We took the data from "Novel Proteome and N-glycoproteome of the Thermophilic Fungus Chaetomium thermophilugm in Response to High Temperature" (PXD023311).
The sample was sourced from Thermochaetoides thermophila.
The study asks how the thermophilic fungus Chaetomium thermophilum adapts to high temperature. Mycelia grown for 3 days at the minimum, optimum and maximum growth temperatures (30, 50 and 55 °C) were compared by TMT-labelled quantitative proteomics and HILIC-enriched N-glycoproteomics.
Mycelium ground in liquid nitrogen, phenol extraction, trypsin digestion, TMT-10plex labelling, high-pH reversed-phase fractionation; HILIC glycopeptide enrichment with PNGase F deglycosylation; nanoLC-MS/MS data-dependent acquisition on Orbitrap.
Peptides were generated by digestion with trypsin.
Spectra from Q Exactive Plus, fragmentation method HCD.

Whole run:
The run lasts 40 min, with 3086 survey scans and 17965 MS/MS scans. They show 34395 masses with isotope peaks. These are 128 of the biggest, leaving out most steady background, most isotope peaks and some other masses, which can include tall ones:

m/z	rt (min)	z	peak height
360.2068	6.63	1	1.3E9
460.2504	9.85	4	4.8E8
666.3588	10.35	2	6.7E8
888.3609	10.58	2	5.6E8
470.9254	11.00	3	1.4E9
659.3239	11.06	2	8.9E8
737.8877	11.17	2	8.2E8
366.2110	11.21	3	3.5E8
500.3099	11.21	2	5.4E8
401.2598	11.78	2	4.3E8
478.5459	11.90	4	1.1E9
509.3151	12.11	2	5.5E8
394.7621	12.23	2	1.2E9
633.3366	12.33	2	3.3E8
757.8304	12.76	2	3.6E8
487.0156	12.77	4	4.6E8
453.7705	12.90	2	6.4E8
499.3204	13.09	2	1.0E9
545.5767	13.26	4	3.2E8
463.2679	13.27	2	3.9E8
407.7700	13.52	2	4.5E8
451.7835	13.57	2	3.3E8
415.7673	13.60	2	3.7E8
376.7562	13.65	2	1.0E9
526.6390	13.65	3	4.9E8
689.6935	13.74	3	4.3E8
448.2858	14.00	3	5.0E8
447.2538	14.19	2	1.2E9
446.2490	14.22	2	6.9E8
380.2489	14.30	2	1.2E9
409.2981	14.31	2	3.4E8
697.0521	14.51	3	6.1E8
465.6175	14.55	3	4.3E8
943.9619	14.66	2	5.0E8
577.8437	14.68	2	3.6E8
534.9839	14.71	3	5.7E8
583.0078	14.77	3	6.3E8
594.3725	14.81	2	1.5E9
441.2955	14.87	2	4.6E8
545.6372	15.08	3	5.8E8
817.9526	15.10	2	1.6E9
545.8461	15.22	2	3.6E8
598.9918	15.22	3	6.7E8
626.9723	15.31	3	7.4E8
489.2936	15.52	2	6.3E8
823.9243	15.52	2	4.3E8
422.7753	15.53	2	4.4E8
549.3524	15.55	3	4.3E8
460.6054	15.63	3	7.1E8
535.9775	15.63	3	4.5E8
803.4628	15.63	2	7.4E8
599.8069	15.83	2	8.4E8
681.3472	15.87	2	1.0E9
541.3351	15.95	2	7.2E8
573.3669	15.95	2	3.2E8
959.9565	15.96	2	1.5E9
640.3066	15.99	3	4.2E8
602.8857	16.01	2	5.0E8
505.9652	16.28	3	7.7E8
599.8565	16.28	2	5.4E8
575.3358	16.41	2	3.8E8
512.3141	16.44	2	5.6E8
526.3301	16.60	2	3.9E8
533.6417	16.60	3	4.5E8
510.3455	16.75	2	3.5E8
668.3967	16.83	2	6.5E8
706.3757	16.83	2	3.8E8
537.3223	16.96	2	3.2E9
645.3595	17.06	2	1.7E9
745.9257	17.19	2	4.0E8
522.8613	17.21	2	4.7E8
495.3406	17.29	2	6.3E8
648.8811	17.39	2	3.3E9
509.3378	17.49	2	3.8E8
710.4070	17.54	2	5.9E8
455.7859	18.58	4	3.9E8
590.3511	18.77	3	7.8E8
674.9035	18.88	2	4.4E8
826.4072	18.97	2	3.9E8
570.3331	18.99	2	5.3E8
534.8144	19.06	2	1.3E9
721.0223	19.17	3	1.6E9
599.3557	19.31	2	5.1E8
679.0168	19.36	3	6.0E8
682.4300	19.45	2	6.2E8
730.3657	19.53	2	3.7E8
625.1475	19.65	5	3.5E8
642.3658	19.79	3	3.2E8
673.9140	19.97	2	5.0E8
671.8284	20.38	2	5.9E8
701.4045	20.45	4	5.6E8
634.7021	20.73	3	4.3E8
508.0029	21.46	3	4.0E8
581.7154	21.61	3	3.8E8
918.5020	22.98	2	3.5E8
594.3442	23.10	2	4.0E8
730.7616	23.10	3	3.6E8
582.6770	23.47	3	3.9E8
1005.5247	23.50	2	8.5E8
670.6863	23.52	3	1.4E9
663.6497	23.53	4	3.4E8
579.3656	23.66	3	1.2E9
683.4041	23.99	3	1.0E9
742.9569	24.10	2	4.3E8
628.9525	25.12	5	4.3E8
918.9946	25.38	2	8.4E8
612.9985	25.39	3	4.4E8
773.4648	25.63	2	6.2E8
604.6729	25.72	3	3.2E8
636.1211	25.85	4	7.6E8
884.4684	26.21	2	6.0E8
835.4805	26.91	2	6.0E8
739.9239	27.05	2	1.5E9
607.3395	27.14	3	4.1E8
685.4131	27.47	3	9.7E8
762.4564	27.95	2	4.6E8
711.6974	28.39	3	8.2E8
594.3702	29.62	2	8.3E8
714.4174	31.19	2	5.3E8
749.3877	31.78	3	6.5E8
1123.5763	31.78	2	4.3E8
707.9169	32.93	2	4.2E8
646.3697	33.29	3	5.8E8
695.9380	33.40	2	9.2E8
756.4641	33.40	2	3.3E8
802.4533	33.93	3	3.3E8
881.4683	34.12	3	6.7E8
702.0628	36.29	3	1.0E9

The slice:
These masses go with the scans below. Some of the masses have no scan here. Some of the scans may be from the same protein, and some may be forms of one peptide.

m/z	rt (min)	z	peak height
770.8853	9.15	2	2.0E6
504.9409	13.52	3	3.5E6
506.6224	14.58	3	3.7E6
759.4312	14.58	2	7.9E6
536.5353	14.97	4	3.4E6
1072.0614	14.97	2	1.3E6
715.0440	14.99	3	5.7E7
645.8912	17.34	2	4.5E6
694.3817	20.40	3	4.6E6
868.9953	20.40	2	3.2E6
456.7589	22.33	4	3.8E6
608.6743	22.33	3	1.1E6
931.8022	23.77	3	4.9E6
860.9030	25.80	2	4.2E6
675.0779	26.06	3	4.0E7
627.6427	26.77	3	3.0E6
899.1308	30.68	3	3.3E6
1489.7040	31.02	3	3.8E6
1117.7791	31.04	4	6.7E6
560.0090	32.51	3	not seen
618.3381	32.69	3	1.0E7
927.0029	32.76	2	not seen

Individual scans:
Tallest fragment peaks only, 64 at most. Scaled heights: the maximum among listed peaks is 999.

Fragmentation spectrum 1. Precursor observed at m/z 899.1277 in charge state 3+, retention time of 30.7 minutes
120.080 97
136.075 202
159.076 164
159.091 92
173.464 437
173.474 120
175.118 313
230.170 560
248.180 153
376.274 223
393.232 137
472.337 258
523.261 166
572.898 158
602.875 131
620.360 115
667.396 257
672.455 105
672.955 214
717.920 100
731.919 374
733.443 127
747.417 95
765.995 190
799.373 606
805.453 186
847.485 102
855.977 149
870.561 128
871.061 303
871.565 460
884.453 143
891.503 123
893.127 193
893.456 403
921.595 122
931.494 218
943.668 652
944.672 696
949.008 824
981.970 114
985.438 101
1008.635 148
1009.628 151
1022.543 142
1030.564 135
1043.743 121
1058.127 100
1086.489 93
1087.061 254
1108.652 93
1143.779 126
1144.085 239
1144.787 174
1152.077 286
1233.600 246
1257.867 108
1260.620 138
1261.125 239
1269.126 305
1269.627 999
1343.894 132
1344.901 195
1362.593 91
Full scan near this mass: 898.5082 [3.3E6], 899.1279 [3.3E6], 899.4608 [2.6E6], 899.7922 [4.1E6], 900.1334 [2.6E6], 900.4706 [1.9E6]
Ranked matches:
#1 [+229.1629]-YGGLLNK[+229.1629]EEFTADFENYAR: confident, 99%
Interpreted peaks:
120.08,Imm-F
136.08,Imm-Y
175.12,y1
230.17,tag ion
393.23,b1
523.26,y4
602.88,b7++
620.36,b4
667.40,b8++
731.92,b9++
733.44,b5
799.37,y6
805.45,b10++
847.49,b6
855.98,b11++
893.13,prec-H2O+++
893.46,prec-NH3+++
949.01,b13++
981.97,y14++
985.44,y8
1022.54,b14++
1086.49,y9
1087.06,b15++
1144.09,b16++
1152.08,y18++
1261.13,b18++
1362.59,y11

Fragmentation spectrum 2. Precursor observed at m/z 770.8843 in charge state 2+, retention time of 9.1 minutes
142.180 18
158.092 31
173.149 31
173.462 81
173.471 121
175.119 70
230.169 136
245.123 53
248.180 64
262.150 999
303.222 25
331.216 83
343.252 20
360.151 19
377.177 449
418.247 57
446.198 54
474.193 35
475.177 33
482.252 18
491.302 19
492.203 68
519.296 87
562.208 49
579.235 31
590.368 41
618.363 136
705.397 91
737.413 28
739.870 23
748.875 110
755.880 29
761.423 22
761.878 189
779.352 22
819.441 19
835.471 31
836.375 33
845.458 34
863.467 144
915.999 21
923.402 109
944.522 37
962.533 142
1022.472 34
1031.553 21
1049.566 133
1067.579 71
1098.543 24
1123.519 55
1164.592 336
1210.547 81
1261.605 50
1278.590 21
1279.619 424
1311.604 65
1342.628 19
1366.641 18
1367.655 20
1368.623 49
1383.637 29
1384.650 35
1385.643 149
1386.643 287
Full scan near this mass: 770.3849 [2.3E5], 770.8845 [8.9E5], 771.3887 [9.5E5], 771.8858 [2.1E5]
Ranked matches:
#1 [+229.1629]-TSTVSGTVSN[+0.9840]DSR: confident, 99%
Interpreted peaks:
158.09,y1-NH3
175.12,y1
230.17,tag ion
245.12,y2-NH3
262.15,y2
303.22,a1
331.22,b1
360.15,y3-NH3
377.18,y3
418.25,b2
474.19,y4-H2O
475.18,y4-NH3
491.30,a3
492.20,y4
519.30,b3
562.21,y5-NH3
579.24,y5
590.37,a4
618.36,b4
705.40,b5
761.88,prec-H2O++
779.35,y7
835.47,a7
836.38,y8
845.46,b7-H2O
863.47,b7
923.40,y9
944.52,b8-H2O
962.53,b8
1022.47,y10
1031.55,b9-H2O
1049.57,b9
1123.52,y11
1164.59,b10
1210.55,y12
1261.61,b11-H2O
1279.62,b11
1366.64,b12
1367.66,b12 isotope

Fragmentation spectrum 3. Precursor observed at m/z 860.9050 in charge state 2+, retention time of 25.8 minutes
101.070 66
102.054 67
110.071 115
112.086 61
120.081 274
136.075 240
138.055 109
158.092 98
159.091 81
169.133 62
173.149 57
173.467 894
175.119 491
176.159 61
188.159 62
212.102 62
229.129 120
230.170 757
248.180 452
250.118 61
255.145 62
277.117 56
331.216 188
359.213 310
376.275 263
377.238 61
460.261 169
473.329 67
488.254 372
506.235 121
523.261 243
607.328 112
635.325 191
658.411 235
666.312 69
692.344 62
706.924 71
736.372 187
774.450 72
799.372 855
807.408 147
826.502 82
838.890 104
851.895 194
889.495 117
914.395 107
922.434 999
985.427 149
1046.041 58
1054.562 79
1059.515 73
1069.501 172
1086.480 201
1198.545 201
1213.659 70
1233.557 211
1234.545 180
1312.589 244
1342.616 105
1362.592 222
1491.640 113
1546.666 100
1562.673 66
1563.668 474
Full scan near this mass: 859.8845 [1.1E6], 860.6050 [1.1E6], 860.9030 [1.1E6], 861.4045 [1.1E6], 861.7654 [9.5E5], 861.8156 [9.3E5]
Against scan 1, the neutral mass is about 974.57 Da lighter. The peaks in common include that scan's y1, y4, y6, y8, y9 and y11.
Ranked matches:
#1 [+229.1629]-EEFTADFENYAR: confident, 99%
Interpreted peaks:
102.05,Imm-E
112.09,Imm-R-NH3
120.08,Imm-F
136.08,Imm-Y
158.09,y1-NH3
175.12,y1
229.13,y2-NH3
230.17,tag ion
277.12,EF internal
331.22,a1
359.21,b1
460.26,a2
488.25,b2
506.24,y4-NH3
523.26,y4
607.33,a3
635.33,b3
736.37,b4
799.37,y6
807.41,b5
851.90,prec-H2O++
914.40,y7
922.43,b6
985.43,y8
1069.50,b7
1086.48,y9
1198.55,b8
1233.56,y10
1312.59,b9
1362.59,y11

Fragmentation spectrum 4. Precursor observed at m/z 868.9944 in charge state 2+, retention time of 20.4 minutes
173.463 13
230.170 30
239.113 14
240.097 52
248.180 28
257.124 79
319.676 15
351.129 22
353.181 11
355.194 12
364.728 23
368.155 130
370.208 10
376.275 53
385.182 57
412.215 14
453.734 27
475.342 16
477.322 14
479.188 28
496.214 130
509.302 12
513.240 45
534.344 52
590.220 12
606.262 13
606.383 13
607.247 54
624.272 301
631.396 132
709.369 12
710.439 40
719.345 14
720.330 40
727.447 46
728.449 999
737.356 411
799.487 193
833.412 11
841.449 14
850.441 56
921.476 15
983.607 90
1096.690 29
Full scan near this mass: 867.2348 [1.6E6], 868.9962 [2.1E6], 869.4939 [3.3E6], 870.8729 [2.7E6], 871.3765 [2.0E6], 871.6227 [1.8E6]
Ranked matches:
#1 QQQQQLLAAPPGTK[+229.1629]: confident, 99%
Interpreted peaks:
230.17,tag ion
239.11,b2-H2O
240.10,b2-NH3
257.12,b2
353.18,PPGT internal
368.16,b3-NH3
370.21,QQL internal
376.28,y1
385.18,b3
477.32,y2
496.21,b4-NH3
513.24,b4
534.34,y3
624.27,b5-NH3
631.40,y4
710.44,y5-H2O
728.45,y5
737.36,b6-NH3
799.49,y6
850.44,b7-NH3
921.48,b8-NH3
983.61,y8
1096.69,y9

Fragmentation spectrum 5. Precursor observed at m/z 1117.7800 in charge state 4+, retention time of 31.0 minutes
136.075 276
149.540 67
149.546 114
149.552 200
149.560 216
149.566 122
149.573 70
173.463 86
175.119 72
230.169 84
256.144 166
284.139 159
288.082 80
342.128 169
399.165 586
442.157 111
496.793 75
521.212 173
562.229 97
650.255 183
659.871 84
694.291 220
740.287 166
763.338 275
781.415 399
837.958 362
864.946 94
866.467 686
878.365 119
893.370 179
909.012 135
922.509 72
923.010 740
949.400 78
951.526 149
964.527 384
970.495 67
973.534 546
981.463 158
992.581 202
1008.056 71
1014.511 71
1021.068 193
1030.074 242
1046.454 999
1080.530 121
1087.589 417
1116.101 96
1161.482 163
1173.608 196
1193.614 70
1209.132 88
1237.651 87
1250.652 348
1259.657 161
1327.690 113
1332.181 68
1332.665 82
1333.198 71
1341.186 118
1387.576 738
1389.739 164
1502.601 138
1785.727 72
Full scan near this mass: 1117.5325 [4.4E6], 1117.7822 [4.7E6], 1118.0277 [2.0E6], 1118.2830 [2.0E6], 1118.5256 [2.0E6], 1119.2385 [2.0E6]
Ranked matches:
#1 [+229.1629]-EEFK[+229.1629]PTQGGEIGITLN[+0.9840]GDATYPWDPEDPADIEAC[+57.0215]DR at M+2: fairly confident, 90%
Interpreted peaks:
136.08,Imm-Y
175.12,y1
230.17,tag ion
256.14,PW-CO internal
284.14,PW internal
288.08,N[+0.9840]GD internal
342.13,DPE internal
399.17,PWD internal
496.79,b4++
521.21,y4
562.23,YPWD internal
650.26,y5
659.87,b7++
694.29,y12++
740.29,PWDPED internal
763.34,y6
781.42,b10++
837.96,b11++
866.47,b12++
878.37,y7
893.37,y15++
923.01,b13++
949.40,y8
964.53,b14-H2O++
973.53,b14++
992.58,b4
1021.07,b15-H2O++
1030.07,b15++
1046.45,y9
1087.59,b16++
1116.10,b17++
1161.48,y10
1173.61,b18++
1209.13,b19++
1250.65,b20-H2O++
1259.66,b20++
1332.18,b21-H2O++
1332.67,b21-NH3++
1341.19,b21++
1387.58,y12
1502.60,y13
1785.73,y15

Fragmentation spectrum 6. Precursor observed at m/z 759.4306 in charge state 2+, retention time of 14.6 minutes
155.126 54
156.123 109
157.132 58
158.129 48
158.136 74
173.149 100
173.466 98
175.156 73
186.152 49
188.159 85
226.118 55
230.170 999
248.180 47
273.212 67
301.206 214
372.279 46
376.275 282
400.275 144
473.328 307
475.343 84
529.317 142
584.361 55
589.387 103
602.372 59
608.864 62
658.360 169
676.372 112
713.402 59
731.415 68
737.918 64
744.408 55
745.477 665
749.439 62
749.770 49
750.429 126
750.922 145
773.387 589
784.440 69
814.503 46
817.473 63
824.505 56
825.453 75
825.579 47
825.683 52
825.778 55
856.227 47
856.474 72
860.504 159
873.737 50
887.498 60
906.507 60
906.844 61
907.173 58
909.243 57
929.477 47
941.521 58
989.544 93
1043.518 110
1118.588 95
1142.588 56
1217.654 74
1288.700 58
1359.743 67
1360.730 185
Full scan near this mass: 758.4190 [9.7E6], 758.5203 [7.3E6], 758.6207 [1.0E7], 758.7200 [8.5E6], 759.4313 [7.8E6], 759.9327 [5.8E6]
Ranked matches:
#1 [+229.1629]-AVEEDGVNVK[+229.1629]: confident, 99%
Interpreted peaks:
230.17,tag ion
273.21,a1
301.21,b1
372.28,a2
376.28,y1
400.28,b2
475.34,y2
529.32,b3
589.39,y3
658.36,b4
745.48,y5
750.43,prec-H2O++
750.92,prec-NH3++
773.39,b5
860.50,y6
929.48,b7
989.54,y7
1043.52,b8
1118.59,y8
1142.59,b9
1217.65,y9

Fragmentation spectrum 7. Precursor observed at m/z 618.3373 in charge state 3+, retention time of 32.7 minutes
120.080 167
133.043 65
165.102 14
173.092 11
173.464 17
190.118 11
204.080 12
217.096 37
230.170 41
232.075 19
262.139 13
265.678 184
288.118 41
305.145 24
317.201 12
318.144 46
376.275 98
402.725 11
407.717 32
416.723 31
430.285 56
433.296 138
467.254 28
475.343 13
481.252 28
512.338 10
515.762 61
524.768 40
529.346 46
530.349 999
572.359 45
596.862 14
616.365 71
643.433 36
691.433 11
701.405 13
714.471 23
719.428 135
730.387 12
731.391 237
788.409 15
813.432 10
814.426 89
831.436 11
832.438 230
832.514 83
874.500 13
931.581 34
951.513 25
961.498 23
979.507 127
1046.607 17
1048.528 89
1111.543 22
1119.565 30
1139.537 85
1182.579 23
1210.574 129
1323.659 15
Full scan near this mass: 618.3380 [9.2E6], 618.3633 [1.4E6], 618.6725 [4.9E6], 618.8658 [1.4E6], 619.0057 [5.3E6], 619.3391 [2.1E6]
Ranked matches:
#1 [+229.1629]-SIWDTFC[+57.0215]AIPGK[+229.1629]: confident, 99%
Interpreted peaks:
120.08,Imm-F
133.04,Imm-C(cam)
204.08,C[+57.0215]A-CO internal
230.17,tag ion
232.08,C[+57.0215]A internal
265.68,y3++
317.20,b1
376.28,y1
430.29,b2
433.30,y2
512.34,y3-H2O
530.35,y3
616.37,b3
643.43,y4
714.47,y5
731.39,b4
814.43,b5-H2O
832.44,b5
874.50,y6
951.51,a6
961.50,b6-H2O
979.51,b6
1111.54,a7
1139.54,b7
1182.58,a8
1210.57,b8
1323.66,b9

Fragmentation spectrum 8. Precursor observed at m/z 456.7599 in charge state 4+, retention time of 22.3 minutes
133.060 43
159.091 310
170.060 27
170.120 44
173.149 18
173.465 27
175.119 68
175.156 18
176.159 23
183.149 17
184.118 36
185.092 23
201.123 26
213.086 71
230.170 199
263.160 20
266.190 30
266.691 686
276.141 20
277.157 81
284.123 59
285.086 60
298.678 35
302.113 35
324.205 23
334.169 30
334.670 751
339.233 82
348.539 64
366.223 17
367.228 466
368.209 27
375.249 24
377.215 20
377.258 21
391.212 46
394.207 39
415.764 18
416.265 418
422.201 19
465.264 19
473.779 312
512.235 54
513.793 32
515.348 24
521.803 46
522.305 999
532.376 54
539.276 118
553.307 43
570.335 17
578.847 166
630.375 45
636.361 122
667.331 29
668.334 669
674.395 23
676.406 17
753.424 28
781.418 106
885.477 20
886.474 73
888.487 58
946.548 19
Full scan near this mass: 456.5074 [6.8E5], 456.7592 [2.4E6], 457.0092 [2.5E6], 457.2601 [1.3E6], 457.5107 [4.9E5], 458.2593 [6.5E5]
Ranked matches:
#1 [+229.1629]-HWDLPDALDK[+229.1629]R: confident, 99%
Interpreted peaks:
159.09,Imm-W
175.12,y1
184.12,b1++
185.09,PD-CO internal
213.09,PD internal
230.17,tag ion
266.69,y2++
277.16,b2++
284.12,PDA internal
302.11,WD internal
324.21,y3++
334.67,b3++
339.23,a1
348.54,y7+++
367.23,b1
391.21,b4++
416.27,y5++
465.26,y6-NH3++
473.78,y6++
512.24,PDALD internal
513.79,y7-NH3++
515.35,y2-NH3
522.31,y7++
532.38,y2
553.31,b2
570.34,y8-NH3++
578.85,y8++
630.38,y3-NH3
636.36,y9++
668.33,b3
753.42,a4
781.42,b4
946.55,y6

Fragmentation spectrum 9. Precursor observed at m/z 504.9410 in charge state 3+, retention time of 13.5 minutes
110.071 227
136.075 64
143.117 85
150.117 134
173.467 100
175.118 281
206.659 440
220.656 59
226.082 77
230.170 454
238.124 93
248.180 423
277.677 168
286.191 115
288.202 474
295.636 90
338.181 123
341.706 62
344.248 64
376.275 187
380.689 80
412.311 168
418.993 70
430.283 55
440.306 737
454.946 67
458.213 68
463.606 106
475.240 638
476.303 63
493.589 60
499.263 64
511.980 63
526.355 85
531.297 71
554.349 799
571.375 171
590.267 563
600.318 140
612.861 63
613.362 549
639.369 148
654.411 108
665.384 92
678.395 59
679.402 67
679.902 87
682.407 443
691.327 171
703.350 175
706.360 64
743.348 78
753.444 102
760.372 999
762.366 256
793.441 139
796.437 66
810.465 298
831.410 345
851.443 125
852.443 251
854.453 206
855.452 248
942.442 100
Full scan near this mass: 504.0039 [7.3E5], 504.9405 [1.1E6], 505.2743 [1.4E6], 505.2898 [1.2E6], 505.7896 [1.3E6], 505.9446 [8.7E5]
Ranked matches:
#1 [+229.1629]-PINQAGIDHYR: confident, 99%
Interpreted peaks:
110.07,Imm-H
136.08,Imm-Y
175.12,y1
230.17,tag ion
238.12,y3++
295.64,y4++
338.18,y2
380.69,y6++
412.31,a2
440.31,b2
458.21,y3-NH3
475.24,y3
499.26,prec-NH3+++
526.36,a3
554.35,b3
590.27,y4
654.41,a4
665.38,b4-NH3
682.41,b4
703.35,y5
743.35,y6-NH3
753.44,b5
760.37,y6
793.44,b6-NH3
810.47,b6
831.41,y7
942.44,y8-NH3

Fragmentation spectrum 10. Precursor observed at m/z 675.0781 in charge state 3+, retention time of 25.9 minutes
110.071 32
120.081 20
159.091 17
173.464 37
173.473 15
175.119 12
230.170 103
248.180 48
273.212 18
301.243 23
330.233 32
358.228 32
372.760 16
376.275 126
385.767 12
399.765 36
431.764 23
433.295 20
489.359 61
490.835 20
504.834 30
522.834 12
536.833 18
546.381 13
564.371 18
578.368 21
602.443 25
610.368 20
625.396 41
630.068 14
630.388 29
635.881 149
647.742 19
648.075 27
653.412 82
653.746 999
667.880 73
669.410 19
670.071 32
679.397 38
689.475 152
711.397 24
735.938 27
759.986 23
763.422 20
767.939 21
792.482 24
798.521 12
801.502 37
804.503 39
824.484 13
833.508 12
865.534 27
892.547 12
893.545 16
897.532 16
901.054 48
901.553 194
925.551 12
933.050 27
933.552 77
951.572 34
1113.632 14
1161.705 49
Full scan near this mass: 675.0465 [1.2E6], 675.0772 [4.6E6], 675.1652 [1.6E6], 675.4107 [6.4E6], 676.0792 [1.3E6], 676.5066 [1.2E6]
Ranked matches:
#1 [+229.1629]-QM[+15.9949]K[+229.1629]PLFDSLIK[+229.1629]: confident, 99%
Interpreted peaks:
120.08,Imm-F
230.17,tag ion
330.23,a1
358.23,b1
376.28,y1
431.76,b3++
489.36,y2
536.83,b5++
602.44,y3
610.37,b6++
653.75,prec-CH4SO+++
667.88,b7++
689.48,y4
711.40,b8++
759.99,y9++
767.94,b9++
798.52,b3-CH4SO
801.50,y10-CH4SO++
804.50,y5
824.48,b10++
833.51,y10++
933.55,y6-H2O
951.57,y6
1161.71,y8

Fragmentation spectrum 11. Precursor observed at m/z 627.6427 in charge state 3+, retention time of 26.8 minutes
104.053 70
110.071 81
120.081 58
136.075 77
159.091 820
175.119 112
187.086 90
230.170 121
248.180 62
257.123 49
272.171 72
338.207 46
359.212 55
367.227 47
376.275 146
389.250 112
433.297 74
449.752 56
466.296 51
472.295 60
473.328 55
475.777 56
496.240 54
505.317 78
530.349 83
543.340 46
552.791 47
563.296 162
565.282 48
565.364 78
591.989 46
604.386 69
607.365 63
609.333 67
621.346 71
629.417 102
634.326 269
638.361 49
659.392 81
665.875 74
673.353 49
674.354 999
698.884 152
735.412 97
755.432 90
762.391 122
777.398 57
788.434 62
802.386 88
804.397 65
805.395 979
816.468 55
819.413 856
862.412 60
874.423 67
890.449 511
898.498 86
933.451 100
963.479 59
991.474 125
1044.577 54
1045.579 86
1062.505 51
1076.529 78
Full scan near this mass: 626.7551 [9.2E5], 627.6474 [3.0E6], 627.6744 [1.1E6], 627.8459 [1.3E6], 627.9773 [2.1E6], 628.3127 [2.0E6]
Ranked matches: unidentified

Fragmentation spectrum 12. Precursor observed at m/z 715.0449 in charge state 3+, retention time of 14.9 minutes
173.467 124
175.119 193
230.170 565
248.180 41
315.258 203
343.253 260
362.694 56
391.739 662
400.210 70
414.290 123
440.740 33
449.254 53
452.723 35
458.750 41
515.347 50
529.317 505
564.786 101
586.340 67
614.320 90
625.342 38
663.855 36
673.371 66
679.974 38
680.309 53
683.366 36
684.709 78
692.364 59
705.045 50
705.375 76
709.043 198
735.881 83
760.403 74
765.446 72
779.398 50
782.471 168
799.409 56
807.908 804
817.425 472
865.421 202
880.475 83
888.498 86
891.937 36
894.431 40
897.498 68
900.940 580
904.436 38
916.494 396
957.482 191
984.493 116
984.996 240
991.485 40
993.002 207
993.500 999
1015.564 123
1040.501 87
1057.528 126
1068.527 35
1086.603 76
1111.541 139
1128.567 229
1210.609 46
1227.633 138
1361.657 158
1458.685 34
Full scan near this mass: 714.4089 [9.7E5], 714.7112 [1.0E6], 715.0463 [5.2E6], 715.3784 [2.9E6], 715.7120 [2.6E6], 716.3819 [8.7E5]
Ranked matches:
#1 [+229.1629]-IADGSSGVVAC[+57.0215]DSYK[+229.1629]R: confident, 99%
Interpreted peaks:
175.12,y1
230.17,tag ion
315.26,a1
343.25,b1
391.74,y4++
414.29,b2
440.74,y5-NH3++
449.25,y5++
515.35,y2-NH3
529.32,b3
564.79,y7++
586.34,b4
614.32,y8++
663.86,y9++
673.37,b5
683.37,y10-H2O++
692.36,y10++
709.04,prec-H2O+++
735.88,y11++
760.40,b6
765.45,y4-NH3
779.40,y12++
782.47,y4
799.41,b7-H2O
807.91,y13++
817.43,b7
865.42,y14++
880.48,y5-NH3
888.50,a8
891.94,y15-H2O++
897.50,y5
900.94,y15++
916.49,b8
1015.56,b9
1040.50,y6-NH3
1057.53,y6
1086.60,b10
1111.54,y7-NH3
1128.57,y7
1210.61,y8-NH3
1227.63,y8
1361.66,b12

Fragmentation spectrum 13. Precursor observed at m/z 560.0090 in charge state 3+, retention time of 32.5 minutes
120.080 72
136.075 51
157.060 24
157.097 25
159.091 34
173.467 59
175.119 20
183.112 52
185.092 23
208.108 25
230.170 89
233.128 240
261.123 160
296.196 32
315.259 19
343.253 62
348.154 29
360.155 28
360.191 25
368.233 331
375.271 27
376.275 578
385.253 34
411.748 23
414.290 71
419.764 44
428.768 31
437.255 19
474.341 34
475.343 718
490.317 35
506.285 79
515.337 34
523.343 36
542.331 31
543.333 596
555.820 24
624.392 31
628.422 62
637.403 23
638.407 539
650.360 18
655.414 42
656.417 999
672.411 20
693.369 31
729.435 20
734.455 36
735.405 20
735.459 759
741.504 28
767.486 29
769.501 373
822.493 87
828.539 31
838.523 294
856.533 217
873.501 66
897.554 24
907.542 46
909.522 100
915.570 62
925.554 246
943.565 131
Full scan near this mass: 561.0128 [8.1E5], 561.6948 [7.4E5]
Ranked matches:
#1 [+229.1629]-LAELLSSPYVK[+229.1629]: confident, 99%
Interpreted peaks:
136.08,Imm-Y
157.10,SP-CO internal
185.09,SP internal
230.17,tag ion
233.13,PY-CO internal
261.12,PY internal
315.26,a1
343.25,b1
348.15,SPY internal
360.19,PYV internal
368.23,y4++
376.28,y1
411.75,y5++
414.29,b2
475.34,y2
515.34,a3
543.33,b3
628.42,a4
638.41,y3
656.42,b4
735.46,y4
741.50,a5
769.50,b5
822.49,y5
828.54,a6
838.52,b6-H2O
856.53,b6
909.52,y6
915.57,a7
925.55,b7-H2O
943.57,b7

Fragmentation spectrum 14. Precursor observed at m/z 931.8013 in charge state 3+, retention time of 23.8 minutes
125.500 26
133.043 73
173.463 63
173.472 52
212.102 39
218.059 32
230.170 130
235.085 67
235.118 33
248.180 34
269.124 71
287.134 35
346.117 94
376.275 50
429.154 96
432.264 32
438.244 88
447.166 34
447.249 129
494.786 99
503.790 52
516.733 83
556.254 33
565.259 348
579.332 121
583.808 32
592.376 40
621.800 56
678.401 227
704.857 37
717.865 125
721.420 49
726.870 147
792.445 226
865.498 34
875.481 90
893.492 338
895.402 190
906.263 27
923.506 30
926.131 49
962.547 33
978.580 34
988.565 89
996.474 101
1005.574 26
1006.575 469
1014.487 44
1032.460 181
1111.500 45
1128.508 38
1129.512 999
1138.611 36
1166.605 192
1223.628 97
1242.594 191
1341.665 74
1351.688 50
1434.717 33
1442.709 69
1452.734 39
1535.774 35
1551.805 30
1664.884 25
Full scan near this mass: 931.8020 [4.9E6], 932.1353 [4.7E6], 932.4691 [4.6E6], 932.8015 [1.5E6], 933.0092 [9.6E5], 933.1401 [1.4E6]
Ranked matches:
#1 [+229.1629]-TTFVNTLC[+57.0215]GQTVLPHK[+229.1629]EC[+57.0215]DD: confident, 99%
Interpreted peaks:
133.04,Imm-C(cam)
218.06,C[+57.0215]G internal
230.17,tag ion
235.12,PH internal
269.12,GQT-H2O internal
287.13,GQT internal
346.12,C[+57.0215]GQ internal
432.26,b2
447.17,C[+57.0215]GQT internal
516.73,y6++
556.25,y7-H2O++
565.26,y7++
579.33,b3
592.38,PHK[+229.1629] internal
621.80,y8++
678.40,b4
721.42,PHK[+229.1629]E internal
792.45,b5
865.50,a6
875.48,b6-H2O
893.49,b6
895.40,y5
926.13,prec-NH3+++
978.58,a7
988.57,b7-H2O
996.47,PHK[+229.1629]EC[+57.0215]D internal
1006.58,b7
1032.46,y6
1111.50,y7-H2O
1129.51,y7
1138.61,a8
1166.61,b8
1223.63,b9
1242.59,y8
1341.67,y9
1351.69,b10
1434.72,b11-H2O
1442.71,y10
1452.73,b11
1551.81,b12
1664.88,b13

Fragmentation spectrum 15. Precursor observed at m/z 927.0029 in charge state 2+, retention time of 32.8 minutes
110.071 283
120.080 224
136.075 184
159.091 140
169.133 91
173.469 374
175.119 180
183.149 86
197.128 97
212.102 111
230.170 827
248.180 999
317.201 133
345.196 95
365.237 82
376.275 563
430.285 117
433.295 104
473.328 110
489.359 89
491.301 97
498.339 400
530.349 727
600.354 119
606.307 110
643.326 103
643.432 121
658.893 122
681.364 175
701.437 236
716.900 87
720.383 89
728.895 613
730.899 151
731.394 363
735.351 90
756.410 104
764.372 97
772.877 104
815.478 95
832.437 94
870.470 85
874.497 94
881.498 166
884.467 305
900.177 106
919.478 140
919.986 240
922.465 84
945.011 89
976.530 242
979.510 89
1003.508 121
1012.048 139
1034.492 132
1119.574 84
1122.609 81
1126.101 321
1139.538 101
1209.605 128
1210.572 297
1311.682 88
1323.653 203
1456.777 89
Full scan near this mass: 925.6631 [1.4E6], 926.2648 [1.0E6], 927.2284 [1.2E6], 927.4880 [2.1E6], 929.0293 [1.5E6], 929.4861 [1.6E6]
Same neutral mass as scan 7, in a different charge state and at about the same time. The peaks in common include scan 7's b7, b8, b9, y1, y2, y3, y4 and y6.
Ranked matches:
#1 [+229.1629]-SIWDTFC[+57.0215]AIPGK[+229.1629]: confident, 99%
Interpreted peaks:
120.08,Imm-F
159.09,Imm-W
230.17,tag ion
317.20,b1
376.28,y1
430.29,b2
433.30,y2
530.35,y3
643.43,y4
731.39,b4
832.44,b5
874.50,y6
979.51,b6
1122.61,y8
1139.54,b7
1210.57,b8
1323.65,b9

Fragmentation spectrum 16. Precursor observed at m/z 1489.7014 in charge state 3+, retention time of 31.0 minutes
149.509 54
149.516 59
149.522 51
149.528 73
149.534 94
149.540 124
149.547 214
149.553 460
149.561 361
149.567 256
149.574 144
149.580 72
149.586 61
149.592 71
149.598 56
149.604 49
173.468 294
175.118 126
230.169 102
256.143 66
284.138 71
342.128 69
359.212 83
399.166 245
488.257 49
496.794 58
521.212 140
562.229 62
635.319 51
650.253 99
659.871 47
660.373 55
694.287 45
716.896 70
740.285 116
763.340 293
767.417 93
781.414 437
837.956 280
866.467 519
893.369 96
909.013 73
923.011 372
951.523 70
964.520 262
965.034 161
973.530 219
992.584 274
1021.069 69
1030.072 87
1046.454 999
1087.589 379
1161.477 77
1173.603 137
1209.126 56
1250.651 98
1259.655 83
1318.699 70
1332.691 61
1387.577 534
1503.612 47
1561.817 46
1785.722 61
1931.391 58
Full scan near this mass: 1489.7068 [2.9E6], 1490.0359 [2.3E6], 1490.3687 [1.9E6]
Ranked matches:
#1 [+229.1629]-EEFK[+229.1629]PTQGGEIGITLN[+0.9840]GDATYPWDPEDPADIEAC[+57.0215]DR at M+1: fairly confident, 90%
Interpreted peaks:
175.12,y1
230.17,tag ion
256.14,PW-CO internal
284.14,PW internal
342.13,DPE internal
359.21,b1
399.17,PWD internal
488.26,b2
496.79,b4++
521.21,y4
562.23,YPWD internal
635.32,b3
650.25,y5
659.87,b7++
660.37,b7++ isotope
694.29,y12++
716.90,b9++
740.29,PWDPED internal
763.34,y6
781.41,b10++
837.96,b11++
866.47,b12++
893.37,y15++
923.01,b13++
964.52,b14-H2O++
973.53,b14++
992.58,b4
1021.07,b15-H2O++
1030.07,b15++
1046.45,y9
1087.59,b16++
1161.48,y10
1173.60,b18++
1209.13,b19++
1250.65,b20-H2O++
1259.66,b20++
1387.58,y12
1561.82,b10
1785.72,y15

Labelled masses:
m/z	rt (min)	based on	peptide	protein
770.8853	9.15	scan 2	[+229.1629]-TSTVSGTVSN[+0.9840]DSR	Secreted protein (G0SC47)
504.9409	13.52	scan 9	[+229.1629]-PINQAGIDHYR	beta-glucosidase (G0SHK8)
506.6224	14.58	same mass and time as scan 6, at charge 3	[+229.1629]-AVEEDGVNVK[+229.1629]	beta-glucosidase (G0SHK8)
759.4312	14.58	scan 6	[+229.1629]-AVEEDGVNVK[+229.1629]	beta-glucosidase (G0SHK8)
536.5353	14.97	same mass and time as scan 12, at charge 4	[+229.1629]-IADGSSGVVAC[+57.0215]DSYK[+229.1629]R	beta-glucosidase (G0SHK8)
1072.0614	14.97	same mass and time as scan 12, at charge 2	[+229.1629]-IADGSSGVVAC[+57.0215]DSYK[+229.1629]R	beta-glucosidase (G0SHK8)
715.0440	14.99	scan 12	[+229.1629]-IADGSSGVVAC[+57.0215]DSYK[+229.1629]R	beta-glucosidase (G0SHK8)
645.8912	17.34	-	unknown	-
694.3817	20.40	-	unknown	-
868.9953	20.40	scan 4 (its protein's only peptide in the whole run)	QQQQQLLAAPPGTK[+229.1629]	Ras-like protein (G0SDF9) (rests on one peptide)
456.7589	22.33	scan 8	[+229.1629]-HWDLPDALDK[+229.1629]R	beta-glucosidase (G0SHK8)
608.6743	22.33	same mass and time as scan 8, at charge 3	[+229.1629]-HWDLPDALDK[+229.1629]R	beta-glucosidase (G0SHK8)
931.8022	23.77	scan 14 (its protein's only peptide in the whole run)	[+229.1629]-TTFVNTLC[+57.0215]GQTVLPHK[+229.1629]EC[+57.0215]DD	Septin-type G domain-containing protein (G0S0R8) (rests on one peptide)
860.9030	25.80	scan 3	[+229.1629]-EEFTADFENYAR	beta-glucosidase (G0SHK8)
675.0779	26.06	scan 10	[+229.1629]-QM[+15.9949]K[+229.1629]PLFDSLIK[+229.1629]	beta-glucosidase (G0SHK8)
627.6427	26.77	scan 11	unknown	-
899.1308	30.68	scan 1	[+229.1629]-YGGLLNK[+229.1629]EEFTADFENYAR	beta-glucosidase (G0SHK8)
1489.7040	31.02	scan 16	[+229.1629]-EEFK[+229.1629]PTQGGEIGITLN[+0.9840]GDATYPWDPEDPADIEAC[+57.0215]DR at M+1	beta-glucosidase (G0SHK8)
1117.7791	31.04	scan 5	[+229.1629]-EEFK[+229.1629]PTQGGEIGITLN[+0.9840]GDATYPWDPEDPADIEAC[+57.0215]DR at M+2	beta-glucosidase (G0SHK8)
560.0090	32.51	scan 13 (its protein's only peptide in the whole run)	[+229.1629]-LAELLSSPYVK[+229.1629]	ATP-dependent RNA helicase (G0RYG4) (rests on one peptide)
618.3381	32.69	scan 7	[+229.1629]-SIWDTFC[+57.0215]AIPGK[+229.1629]	beta-glucosidase (G0SHK8)
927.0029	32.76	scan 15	[+229.1629]-SIWDTFC[+57.0215]AIPGK[+229.1629]	beta-glucosidase (G0SHK8)

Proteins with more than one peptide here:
- Scans 1, 3, 5, 6, 7, 8, 9, 10, 12, 15 and 16: 9 peptides of beta-glucosidase (CTHT_0070390, G0SHK8, Chaetomium thermophilum). These scans cover residues 30-57, 91-101, 120-149, 220-255, 413-422 and 464-474 of its 500 residues.